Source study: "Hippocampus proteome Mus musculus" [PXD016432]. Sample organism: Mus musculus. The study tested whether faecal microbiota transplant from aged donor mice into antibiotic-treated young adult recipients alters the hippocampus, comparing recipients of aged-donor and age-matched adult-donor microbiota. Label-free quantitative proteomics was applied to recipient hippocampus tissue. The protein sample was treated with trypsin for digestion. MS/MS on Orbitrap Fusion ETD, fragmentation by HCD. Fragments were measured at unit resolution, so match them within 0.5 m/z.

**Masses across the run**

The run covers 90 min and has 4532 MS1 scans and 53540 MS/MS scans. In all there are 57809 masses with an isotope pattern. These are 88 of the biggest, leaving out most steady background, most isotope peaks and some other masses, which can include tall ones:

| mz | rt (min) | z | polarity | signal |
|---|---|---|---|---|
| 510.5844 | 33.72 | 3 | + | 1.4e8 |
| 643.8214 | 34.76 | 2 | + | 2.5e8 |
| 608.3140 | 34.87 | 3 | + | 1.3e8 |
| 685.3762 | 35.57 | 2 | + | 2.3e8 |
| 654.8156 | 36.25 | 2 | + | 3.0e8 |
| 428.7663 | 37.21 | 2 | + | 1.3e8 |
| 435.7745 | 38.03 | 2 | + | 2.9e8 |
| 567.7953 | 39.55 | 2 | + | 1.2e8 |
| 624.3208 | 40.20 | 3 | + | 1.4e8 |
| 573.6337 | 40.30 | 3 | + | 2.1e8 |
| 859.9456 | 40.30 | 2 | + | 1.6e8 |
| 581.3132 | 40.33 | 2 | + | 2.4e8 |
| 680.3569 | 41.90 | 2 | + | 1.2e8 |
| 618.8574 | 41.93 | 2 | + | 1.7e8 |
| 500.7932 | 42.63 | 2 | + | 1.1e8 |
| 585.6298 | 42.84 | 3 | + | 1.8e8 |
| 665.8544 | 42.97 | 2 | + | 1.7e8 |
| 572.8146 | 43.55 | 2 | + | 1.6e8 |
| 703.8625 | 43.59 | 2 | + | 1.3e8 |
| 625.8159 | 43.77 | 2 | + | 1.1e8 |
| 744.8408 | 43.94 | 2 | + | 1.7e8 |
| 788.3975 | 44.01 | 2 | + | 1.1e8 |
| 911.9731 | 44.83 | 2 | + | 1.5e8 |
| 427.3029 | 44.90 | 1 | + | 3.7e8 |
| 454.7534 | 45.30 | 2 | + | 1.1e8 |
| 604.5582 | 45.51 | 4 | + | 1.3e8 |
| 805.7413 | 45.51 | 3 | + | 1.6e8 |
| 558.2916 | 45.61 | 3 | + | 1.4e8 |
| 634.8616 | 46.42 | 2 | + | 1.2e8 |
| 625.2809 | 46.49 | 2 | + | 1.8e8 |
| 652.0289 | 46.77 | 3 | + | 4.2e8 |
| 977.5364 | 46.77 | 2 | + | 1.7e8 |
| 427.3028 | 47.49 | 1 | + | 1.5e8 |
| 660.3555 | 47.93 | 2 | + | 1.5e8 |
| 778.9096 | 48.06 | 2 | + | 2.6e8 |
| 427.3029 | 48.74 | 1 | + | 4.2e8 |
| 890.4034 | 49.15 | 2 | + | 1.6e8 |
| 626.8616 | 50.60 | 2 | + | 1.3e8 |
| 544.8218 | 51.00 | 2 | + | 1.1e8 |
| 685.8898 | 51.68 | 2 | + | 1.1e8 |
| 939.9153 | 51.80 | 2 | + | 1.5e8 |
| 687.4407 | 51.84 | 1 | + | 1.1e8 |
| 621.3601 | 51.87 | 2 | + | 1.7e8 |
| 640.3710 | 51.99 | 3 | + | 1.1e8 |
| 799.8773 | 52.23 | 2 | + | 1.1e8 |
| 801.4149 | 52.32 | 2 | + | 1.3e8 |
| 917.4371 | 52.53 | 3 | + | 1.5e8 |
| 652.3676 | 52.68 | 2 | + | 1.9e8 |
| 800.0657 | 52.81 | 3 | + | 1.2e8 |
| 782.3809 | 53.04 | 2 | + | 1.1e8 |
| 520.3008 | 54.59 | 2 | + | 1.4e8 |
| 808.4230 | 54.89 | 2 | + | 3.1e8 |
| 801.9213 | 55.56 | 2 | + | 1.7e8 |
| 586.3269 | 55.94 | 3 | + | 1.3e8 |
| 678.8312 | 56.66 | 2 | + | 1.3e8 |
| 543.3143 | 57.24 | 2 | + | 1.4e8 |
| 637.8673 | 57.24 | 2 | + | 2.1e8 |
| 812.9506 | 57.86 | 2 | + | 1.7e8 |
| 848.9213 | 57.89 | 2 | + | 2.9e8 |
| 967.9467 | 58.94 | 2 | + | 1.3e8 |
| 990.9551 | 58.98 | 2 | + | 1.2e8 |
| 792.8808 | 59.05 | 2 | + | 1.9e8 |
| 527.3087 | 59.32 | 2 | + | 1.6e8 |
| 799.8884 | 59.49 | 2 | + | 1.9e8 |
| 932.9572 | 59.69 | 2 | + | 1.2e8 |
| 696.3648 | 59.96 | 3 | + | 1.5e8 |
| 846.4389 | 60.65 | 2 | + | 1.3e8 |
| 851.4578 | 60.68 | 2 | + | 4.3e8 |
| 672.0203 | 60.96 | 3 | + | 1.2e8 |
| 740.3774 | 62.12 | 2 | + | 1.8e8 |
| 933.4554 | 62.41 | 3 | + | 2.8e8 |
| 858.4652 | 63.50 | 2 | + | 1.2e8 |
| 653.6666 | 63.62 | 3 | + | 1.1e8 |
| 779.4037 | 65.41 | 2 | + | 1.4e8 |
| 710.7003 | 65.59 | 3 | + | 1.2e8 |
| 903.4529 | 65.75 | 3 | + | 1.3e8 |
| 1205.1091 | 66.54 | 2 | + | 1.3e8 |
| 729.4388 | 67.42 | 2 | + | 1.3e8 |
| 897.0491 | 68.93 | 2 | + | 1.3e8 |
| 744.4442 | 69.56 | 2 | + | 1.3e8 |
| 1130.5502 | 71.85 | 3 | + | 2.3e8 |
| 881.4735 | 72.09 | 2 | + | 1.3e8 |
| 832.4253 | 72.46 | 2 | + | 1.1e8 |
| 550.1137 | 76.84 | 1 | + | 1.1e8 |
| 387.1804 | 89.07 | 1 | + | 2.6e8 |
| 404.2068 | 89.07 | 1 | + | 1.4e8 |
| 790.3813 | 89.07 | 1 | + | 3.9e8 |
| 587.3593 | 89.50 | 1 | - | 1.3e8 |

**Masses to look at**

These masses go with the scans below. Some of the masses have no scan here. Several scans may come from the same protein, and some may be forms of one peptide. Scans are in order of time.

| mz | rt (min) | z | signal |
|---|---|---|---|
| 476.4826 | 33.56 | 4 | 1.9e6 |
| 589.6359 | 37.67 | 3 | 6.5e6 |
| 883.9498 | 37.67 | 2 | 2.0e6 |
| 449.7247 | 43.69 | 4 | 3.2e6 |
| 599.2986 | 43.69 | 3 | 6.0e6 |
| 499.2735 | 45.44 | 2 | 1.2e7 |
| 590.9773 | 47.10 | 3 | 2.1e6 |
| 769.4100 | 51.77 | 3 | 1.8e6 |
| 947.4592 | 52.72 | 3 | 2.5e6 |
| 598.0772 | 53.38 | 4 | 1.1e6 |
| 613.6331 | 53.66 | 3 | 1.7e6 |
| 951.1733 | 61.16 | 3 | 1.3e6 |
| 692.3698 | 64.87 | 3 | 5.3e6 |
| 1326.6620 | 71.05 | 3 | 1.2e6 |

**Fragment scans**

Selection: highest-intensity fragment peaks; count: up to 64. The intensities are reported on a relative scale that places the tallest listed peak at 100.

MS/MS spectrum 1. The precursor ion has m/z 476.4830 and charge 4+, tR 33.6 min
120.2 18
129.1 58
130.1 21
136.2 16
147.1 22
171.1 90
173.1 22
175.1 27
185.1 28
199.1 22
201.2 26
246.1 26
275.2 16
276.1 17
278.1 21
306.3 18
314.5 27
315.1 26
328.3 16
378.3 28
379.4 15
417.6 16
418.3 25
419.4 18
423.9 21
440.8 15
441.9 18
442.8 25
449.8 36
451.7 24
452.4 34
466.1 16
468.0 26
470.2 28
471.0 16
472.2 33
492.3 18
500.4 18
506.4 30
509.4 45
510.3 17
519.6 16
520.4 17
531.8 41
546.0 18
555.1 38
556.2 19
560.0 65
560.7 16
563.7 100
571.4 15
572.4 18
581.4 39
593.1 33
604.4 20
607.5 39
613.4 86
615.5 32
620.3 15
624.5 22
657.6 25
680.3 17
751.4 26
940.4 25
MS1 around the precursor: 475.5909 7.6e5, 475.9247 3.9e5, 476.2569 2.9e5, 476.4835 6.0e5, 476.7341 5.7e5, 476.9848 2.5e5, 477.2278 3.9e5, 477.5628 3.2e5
Explained peaks: -
Peptide: not identified

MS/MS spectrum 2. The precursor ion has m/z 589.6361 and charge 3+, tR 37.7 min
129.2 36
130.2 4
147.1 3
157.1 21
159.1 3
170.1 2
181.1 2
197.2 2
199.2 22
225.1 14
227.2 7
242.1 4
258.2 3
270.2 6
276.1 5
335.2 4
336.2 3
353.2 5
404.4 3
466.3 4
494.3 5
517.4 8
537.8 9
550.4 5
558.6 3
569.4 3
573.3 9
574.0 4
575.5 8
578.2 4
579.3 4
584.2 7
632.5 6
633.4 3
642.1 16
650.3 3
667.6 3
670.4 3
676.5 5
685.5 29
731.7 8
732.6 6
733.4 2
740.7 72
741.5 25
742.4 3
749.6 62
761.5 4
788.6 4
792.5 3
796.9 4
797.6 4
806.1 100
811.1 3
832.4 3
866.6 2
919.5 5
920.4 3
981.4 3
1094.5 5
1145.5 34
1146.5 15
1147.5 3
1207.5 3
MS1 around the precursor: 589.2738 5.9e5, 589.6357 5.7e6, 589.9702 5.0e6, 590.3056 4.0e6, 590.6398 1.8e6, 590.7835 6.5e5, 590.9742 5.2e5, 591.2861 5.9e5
Explained peaks:
- y1 +K, 147.1
- y2 +E, 276.1
- y3 +K, 404.4
- y4 +L, 517.4
- y6 +ED, 761.5
- y7 +A, 832.4
- y8 +S, 919.5
- y10 +PE, 1145.5
- y10^2, 573.3
- y11^2 +H, 642.1
- y12^2 +S, 685.5
- y13^2 +Q, 749.6
- y14^2 +I, 806.1
- y14^3, 537.8
- b1 +(carb)-L, 157.1
- b2 +I, 270.2
- b14^2, 811.1
- y2-H2O, 258.2
- a2, 242.1
- a1 or y1-H2O, 129.2
- y8 13C, 920.4
- y10 13C, 1146.5
Peptide: (carb)-LIQSHPESAEDLKEK 85%; none of these 15%
Source protein: Spectrin alpha chain, non-erythrocytic 1 (Sptan1, P16546)

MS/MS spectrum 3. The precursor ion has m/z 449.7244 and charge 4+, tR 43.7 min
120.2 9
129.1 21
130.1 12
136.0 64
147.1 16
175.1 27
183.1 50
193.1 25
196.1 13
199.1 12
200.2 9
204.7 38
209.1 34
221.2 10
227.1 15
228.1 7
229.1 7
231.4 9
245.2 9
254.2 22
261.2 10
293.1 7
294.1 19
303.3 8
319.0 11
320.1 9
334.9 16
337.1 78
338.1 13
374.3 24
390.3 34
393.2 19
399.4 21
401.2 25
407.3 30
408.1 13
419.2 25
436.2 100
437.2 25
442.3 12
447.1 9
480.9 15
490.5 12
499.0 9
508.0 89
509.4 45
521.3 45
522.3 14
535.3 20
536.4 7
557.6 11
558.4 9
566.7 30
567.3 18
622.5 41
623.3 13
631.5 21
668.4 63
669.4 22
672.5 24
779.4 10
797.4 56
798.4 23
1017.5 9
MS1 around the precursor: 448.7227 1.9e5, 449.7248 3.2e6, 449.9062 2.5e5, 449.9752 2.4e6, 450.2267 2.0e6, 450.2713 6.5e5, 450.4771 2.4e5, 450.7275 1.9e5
Explained peaks:
- y1 +R, 175.1
- y2 +K, 303.3
- y3 +A, 374.3
- y4 +F, 521.3
- y4^2, 261.2
- y5 +F, 668.4
- y5^2, 334.9
- y6 +E, 797.4
- y6^2, 399.4
- y7^2 +Y, 480.9
- y8 +G, 1017.5
- y8^2, 509.4
- y9^2 +D, 566.7
- y10^2 +E, 631.5
- b2 +AH, 209.1
- b3 +Q, 337.1
- b4 +V, 436.2
- b5 +V, 535.3
- b7^2 +ED, 390.3
- b4-NH3 or b8^2, 419.2
- b7 or y6-H2O, 779.4
- Y immonium, 136.0
- b4 13C, 437.2
- y4 13C, 522.3
- b5 13C, 536.4
- y5 13C, 669.4
- y6 13C, 798.4
Peptide: AHQVVEDGYEFFAKR 99%
Source protein: Serine/threonine-protein phosphatase PP1-beta catalytic subunit (Ppp1cb, P62141) (or a close relative)

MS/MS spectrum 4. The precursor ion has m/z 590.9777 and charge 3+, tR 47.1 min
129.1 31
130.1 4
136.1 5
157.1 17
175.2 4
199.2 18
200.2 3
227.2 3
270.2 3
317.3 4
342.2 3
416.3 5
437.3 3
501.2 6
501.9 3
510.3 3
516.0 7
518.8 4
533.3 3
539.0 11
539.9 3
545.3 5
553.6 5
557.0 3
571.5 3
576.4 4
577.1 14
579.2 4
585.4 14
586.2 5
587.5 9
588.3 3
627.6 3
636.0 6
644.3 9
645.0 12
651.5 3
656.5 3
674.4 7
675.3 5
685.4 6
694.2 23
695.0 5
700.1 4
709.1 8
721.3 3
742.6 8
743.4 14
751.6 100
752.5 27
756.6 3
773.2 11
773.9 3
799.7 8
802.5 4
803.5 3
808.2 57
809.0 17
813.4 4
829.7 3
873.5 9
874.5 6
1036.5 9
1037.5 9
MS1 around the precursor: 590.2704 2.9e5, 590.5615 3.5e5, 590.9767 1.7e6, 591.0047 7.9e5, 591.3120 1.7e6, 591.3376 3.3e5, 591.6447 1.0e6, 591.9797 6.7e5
Explained peaks:
- y1 +R, 175.2
- y3 +AA, 317.3
- y4 +V, 416.3
- y5 +E, 545.3
- y6 +E, 674.4
- y7 +K, 802.5
- y8 +A, 873.5
- y8^2, 437.3
- y9 +Y, 1036.5
- y9^2, 518.8
- y10^2 +H, 587.5
- y11^2 +N, 644.3
- y12^2 +V, 694.2
- y13^2 +D, 751.6
- y14^2 +I, 808.2
- y14^3, 539.0
- b1 +(carb)-L, 157.1
- b2 +I, 270.2
- y13-H2O^2, 742.6
- a1, 129.1
- Y immonium, 136.1
- y8 13C, 874.5
Peptide: (carb)-LIDVNHYAKEEVAAR 90%
Source protein: Spectrin alpha chain, non-erythrocytic 1 (Sptan1, P16546)

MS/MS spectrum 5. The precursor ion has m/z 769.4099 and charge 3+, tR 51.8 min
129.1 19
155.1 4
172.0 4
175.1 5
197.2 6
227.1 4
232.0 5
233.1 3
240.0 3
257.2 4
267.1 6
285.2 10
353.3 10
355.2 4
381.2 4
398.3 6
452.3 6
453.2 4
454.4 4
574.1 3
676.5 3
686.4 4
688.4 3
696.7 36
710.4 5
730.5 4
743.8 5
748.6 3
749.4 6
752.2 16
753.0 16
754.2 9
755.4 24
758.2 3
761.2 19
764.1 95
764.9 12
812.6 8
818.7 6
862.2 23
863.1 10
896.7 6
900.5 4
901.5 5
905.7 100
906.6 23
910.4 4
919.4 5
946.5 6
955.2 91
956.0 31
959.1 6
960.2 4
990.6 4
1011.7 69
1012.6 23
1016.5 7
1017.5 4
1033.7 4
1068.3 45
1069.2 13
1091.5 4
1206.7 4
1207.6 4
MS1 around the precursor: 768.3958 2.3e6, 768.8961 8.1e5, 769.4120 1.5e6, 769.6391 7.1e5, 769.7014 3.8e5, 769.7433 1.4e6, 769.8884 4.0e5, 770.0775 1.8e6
Explained peaks:
- y1 +R, 175.1
- y6, 686.4
- y8 +LT, 900.5
- y12^2, 696.7
- y14^2 +ED, 818.7
- y15^2 +S, 862.2
- y16^2 +S, 905.7
- y17^2 +V, 955.2
- y18^2 +L, 1011.7
- y19^2 +L, 1068.3
- b1 +(carb)-K, 172.0
- b2 +L, 285.2
- b3 +L, 398.3
- b3-NH3, 381.2
- b13-NH3^2, 752.2
- a2, 257.2
Peptide: (carb)-KLLVSSEDYGRDLTGVQNLR 60%; K(carb)LLVSSEDYGRDLTGVQNLR 25%
Positional isomers that this scan does not fully resolve.
Source protein: Spectrin alpha chain, non-erythrocytic 1 (Sptan1, P16546)

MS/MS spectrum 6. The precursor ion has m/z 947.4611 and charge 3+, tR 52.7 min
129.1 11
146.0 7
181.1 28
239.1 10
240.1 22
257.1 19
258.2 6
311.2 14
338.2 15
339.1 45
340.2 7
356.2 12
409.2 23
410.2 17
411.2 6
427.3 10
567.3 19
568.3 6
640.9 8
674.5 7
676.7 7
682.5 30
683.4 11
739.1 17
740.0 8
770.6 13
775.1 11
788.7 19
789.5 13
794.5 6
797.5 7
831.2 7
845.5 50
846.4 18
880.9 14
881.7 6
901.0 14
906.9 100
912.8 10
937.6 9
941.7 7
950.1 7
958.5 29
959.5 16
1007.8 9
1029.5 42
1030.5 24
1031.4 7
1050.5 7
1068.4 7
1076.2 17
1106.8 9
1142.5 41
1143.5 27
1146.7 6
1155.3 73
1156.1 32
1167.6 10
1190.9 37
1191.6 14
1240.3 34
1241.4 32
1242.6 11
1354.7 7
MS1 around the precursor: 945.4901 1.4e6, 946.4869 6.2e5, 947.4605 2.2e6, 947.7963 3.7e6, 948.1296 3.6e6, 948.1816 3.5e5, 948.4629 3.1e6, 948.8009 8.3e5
Explained peaks:
- y4, 567.3
- y5 +D, 682.5
- y6 +Y, 845.5
- y7 +L, 958.5
- y8 +A, 1029.5
- y9 +L, 1142.5
- y11 +LV, 1354.7
- y16^2, 950.1
- y17^2 +D, 1007.8
- b2 +QQ, 257.1
- b3 +V, 356.2
- b4 +A, 427.3
- b16^2, 906.9
- y13-H2O^2, 797.5
- b2-H2O, 239.1
- b2-NH3, 240.1
- b3-H2O, 338.2
- b3-NH3, 339.1
- b4-H2O, 409.2
- y1-H2O or b2^2, 129.1
- y4 13C, 568.3
- y5 13C, 683.4
- y6 13C, 846.4
- y7 13C, 959.5
- y8 13C, 1030.5
- y9 13C, 1143.5
Peptide: QQVAPM(cam)DDETGKELVLALYDYQEK 50%; QQVAPMD(cam)DETGKELVLALYDYQEK 10%; QQVAPMDD(cam)ETGKELVLALYDYQEK 5%; none of these 35%
Positional isomers that this scan does not fully resolve.
Source protein: Spectrin alpha chain, non-erythrocytic 1 (Sptan1, P16546), if the peptide is right

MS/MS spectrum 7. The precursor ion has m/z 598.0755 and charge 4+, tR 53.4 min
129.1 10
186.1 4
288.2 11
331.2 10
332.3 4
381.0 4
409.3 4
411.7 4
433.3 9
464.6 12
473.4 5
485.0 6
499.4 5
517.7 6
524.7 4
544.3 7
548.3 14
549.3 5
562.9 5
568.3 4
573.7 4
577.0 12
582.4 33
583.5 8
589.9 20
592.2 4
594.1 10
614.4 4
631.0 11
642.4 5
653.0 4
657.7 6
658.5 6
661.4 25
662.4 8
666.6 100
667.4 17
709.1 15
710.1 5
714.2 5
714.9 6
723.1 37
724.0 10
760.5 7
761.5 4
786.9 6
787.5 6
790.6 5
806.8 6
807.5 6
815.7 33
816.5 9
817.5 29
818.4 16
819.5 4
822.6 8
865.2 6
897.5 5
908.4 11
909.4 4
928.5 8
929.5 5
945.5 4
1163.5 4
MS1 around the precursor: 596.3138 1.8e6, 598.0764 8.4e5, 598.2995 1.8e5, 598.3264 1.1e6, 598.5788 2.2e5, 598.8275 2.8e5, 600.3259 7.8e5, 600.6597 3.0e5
Explained peaks:
- y4, 433.3
- y5 +D, 548.3
- y6 +L, 661.4
- y6^2, 331.2
- y7 +V, 760.5
- y8 +G, 817.5
- y8^2, 409.3
- y9 +Q, 945.5
- y9^2, 473.4
- b5, 642.4
- b8 +LAA, 897.5
- b10 +HE, 1163.5
- b10^2, 582.4
- b11^2 +P, 631.0
- b12^2 +A, 666.6
- b13^2 +I, 723.1
- b14^2 +Q, 786.9
- b15^2 +G, 815.7
- b16^2 +V, 865.2
- b16^3, 577.0
- y1-H2O, 129.1
- y9-NH3, 928.5
- y5 13C, 549.3
- y6 13C, 662.4
- y7 13C, 761.5
- y8 13C, 818.4
- y9-NH3 13C, 929.5
Peptide: (carb)-RLEAELAAHEPAIQGVLDTGKK 70%; none of these 30%
Source protein: Spectrin alpha chain, non-erythrocytic 1 (Sptan1, P16546), if the peptide is right

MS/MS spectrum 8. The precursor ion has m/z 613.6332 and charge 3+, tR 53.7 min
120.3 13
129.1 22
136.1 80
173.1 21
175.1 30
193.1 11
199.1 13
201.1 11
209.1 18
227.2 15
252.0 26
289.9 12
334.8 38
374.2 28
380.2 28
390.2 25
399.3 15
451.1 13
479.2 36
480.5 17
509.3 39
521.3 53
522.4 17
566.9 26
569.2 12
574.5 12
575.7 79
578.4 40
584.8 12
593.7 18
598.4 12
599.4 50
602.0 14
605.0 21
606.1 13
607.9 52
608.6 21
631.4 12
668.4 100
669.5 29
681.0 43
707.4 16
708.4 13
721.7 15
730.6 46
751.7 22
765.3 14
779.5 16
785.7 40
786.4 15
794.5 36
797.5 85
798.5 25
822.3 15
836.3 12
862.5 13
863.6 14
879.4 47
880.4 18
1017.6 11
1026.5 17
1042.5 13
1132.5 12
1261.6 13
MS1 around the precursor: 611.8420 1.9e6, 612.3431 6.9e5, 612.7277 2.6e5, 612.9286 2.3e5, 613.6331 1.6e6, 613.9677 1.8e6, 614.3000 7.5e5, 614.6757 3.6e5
Compared with scan 3, the neutral mass is about 43.01 Da heavier. Shared peaks include that scan's y5, y5^2, y6, y6^2, y8, y8^2, y9^2 and y10^2. Shifted by that mass: scan 3's b2 to 252.0, b3 to 380.2, b4 to 479.2, b5 to 578.4.
Explained peaks:
- y1 +R, 175.1
- y3 +AK, 374.2
- y4 +F, 521.3
- y5 +F, 668.4
- y5^2, 334.8
- y6 +E, 797.5
- y6^2, 399.3
- y8 +GY, 1017.6
- y8^2, 509.3
- y9 +D, 1132.5
- y9^2, 566.9
- y10 +E, 1261.6
- y10^2, 631.4
- y11^2 +V, 681.0
- y12^2 +V, 730.6
- y13^2 +Q, 794.5
- y14^3 +H, 575.7
- b2 +(carb)-AH, 252.0
- b3 +Q, 380.2
- b4 +V, 479.2
- b5 +V, 578.4
- b5^2, 289.9
- b6 +E, 707.4
- b7 +D, 822.3
- b8 +G, 879.4
- b9 +Y, 1042.5
- precursor-H2O^3, 607.9
- Y immonium, 136.1
- y4 13C, 522.4
- y5 13C, 669.5
- y6 13C, 798.5
- b8 13C, 880.4
Peptide: (carb)-AHQVVEDGYEFFAKR 70%; none of these 30%
Source protein: Serine/threonine-protein phosphatase PP1-beta catalytic subunit (Ppp1cb, P62141) (or a close relative), if the peptide is right

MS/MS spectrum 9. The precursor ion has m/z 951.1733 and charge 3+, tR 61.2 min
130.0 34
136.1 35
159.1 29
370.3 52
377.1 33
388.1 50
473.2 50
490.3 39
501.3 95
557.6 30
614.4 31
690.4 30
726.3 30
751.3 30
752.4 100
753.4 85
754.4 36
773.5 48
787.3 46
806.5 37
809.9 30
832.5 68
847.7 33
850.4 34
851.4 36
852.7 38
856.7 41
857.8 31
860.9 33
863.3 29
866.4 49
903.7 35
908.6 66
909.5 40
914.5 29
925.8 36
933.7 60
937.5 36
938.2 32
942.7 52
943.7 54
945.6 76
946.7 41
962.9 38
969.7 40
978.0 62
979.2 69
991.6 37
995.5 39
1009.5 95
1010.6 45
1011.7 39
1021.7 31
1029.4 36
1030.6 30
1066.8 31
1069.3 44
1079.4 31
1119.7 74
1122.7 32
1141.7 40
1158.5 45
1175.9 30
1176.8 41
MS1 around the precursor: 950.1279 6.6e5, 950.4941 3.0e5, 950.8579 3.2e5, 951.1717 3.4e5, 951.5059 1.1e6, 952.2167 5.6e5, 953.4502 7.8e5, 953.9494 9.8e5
Explained peaks:
- y6, 752.4
- y7 +V, 851.4
- y8 +G, 908.6
- y9 +T, 1009.5
- y10 +L, 1122.7
- y19^2, 1069.3
- y20^2 +T, 1119.7
- y21^2 +I, 1175.9
- b1 +(carb)-D, 159.1
- b3 +TQ, 388.1
- b4 +L, 501.3
- b5 +I, 614.4
- y8 13C, 909.5
- y9 13C, 1010.6
Peptide: (carb)-DTQLITVDEKLDITTLTGVPEEHIK 35%; none of these 65%
Source protein: NADH dehydrogenase [ubiquinone] iron-sulfur protein 4, mitochondrial (Ndufs4, Q9CXZ1), if the peptide is right

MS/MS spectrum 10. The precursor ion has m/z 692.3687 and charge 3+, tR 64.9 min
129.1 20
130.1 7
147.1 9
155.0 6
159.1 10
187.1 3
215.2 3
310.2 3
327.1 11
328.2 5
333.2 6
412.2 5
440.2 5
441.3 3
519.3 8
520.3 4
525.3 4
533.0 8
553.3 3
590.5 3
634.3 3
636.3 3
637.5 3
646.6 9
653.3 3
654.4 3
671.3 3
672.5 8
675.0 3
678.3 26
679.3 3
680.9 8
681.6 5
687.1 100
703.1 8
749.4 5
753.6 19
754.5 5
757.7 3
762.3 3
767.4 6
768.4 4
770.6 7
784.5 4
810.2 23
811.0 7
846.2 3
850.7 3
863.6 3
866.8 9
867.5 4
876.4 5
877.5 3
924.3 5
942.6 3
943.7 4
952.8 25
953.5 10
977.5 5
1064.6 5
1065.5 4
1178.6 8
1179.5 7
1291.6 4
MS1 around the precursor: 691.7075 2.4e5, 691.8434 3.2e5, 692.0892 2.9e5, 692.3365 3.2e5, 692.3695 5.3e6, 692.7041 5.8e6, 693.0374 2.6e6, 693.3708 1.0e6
Explained peaks:
- y1 +K, 147.1
- y2 +W, 333.2
- y3 +W, 519.3
- y4 +D, 634.3
- y5 +K, 762.3
- y6 +N, 876.4
- y7 +T, 977.5
- y8 +S, 1064.6
- y8^2, 533.0
- y9 +N, 1178.6
- y10 +L, 1291.6
- y10^2, 646.6
- y11^2 +L, 703.1
- y12^2 +T, 753.6
- y13^2 +L, 810.2
- y14^2 +I, 866.8
- y16^2 +GD, 952.8
- b6, 671.3
- b7 +L, 784.5
- y1-H2O, 129.1
- b3-NH3, 327.1
- b5-NH3, 553.3
- b6-NH3, 654.4
- b7-NH3, 767.4
- W immonium, 159.1
- y6 13C, 877.5
- y8 13C, 1065.5
- y9 13C, 1179.5
Peptide: (carb)-KGDILTLLNSTNKDWWK 80%; K(carb)GDILTLLNSTNKDWWK 10%
Positional isomers that this scan does not fully resolve.
Source protein: Spectrin alpha chain, non-erythrocytic 1 (Sptan1, P16546)

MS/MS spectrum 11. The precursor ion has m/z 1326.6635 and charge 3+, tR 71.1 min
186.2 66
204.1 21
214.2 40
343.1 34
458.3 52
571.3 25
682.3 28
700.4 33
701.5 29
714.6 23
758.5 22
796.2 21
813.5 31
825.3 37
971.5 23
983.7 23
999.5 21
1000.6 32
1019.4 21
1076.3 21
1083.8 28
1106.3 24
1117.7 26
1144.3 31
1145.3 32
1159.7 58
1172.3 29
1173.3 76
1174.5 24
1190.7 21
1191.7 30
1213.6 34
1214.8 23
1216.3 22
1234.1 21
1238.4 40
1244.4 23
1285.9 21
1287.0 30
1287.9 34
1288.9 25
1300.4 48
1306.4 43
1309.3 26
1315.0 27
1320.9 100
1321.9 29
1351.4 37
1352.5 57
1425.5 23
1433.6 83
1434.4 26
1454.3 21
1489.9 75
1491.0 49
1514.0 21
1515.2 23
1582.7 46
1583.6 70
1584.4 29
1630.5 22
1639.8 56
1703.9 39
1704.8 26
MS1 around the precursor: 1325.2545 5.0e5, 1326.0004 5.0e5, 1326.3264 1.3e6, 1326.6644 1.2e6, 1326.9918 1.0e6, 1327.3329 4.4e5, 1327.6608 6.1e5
Explained peaks:
- y6, 758.5
- y18^2, 1019.4
- y19^2 +L, 1076.3
- y20^2 +H, 1144.3
- y21^2 +G, 1173.3
- y23^2 +VE, 1287.0
- y25^2 +YE, 1433.6
- y26^2 +L, 1489.9
- y27^2 +W, 1582.7
- y28^2 +L, 1639.8
- y29^2 +E, 1703.9
- b2 +NV, 214.2
- b3 +E, 343.1
- b4 +D, 458.3
- b5 +I, 571.3
- b6 +E, 700.4
- b7 +L, 813.5
- b8 +W, 999.5
- y28-H2O^2, 1630.5
- b6-H2O, 682.3
- a2, 186.2
- a8, 971.5
Peptide: NVEDIELWLYEVEGHLASDDYGKDLTN(deam)VQNLQKK selected as M+1 60%; NVEDIELWLYEVEGHLASDDYGKDLTNVQNLQKK selected as M+2 15%; NVEDIELWLYEVEGHLASDDYGKDLTNVQN(deam)LQKK selected as M+1 5%; none of these 20%
Either deamidation, or the instrument picked a heavier isotope.
Source protein: Spectrin alpha chain, non-erythrocytic 1 (Sptan1, P16546)

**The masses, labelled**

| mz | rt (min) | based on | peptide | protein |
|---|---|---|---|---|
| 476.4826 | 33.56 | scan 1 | unassigned | - |
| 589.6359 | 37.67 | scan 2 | (carb)-LIQSHPESAEDLKEK | Sptan1 |
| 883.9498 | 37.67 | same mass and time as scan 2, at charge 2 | (carb)-LIQSHPESAEDLKEK | Sptan1 |
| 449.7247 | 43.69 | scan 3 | AHQVVEDGYEFFAKR | Ppp1cb (or a close relative) |
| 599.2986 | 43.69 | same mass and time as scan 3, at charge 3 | AHQVVEDGYEFFAKR | Ppp1cb (or a close relative) |
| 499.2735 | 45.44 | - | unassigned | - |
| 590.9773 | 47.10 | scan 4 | (carb)-LIDVNHYAKEEVAAR | Sptan1 |
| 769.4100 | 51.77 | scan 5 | (carb)-KLLVSSEDYGRDLTGVQNLR (site uncertain) | Sptan1 |
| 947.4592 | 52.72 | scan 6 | QQVAPM(cam)DDETGKELVLALYDYQEK (only a guess) | Sptan1, if the peptide is right |
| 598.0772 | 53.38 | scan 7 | (carb)-RLEAELAAHEPAIQGVLDTGKK (uncertain) | Sptan1, if the peptide is right |
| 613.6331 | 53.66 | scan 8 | (carb)-AHQVVEDGYEFFAKR (uncertain) | Ppp1cb (or a close relative), if the peptide is right |
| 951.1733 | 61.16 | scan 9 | (carb)-DTQLITVDEKLDITTLTGVPEEHIK (only a guess) | Ndufs4, if the peptide is right |
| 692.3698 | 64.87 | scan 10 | (carb)-KGDILTLLNSTNKDWWK (site uncertain) | Sptan1 |
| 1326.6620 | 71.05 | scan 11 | NVEDIELWLYEVEGHLASDDYGKDLTN(deam)VQNLQKK selected as M+1 (uncertain) | Sptan1 |

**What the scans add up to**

- Scans 2, 4, 5, 10 and 11: 5 peptides of Spectrin alpha chain, non-erythrocytic 1 (Sptan1, P16546). These scans cover residues 638-652, 686-719, 990-1006, 1299-1313 and 1784-1803 of its 2472 residues. Scans 6 and 7 may belong here too.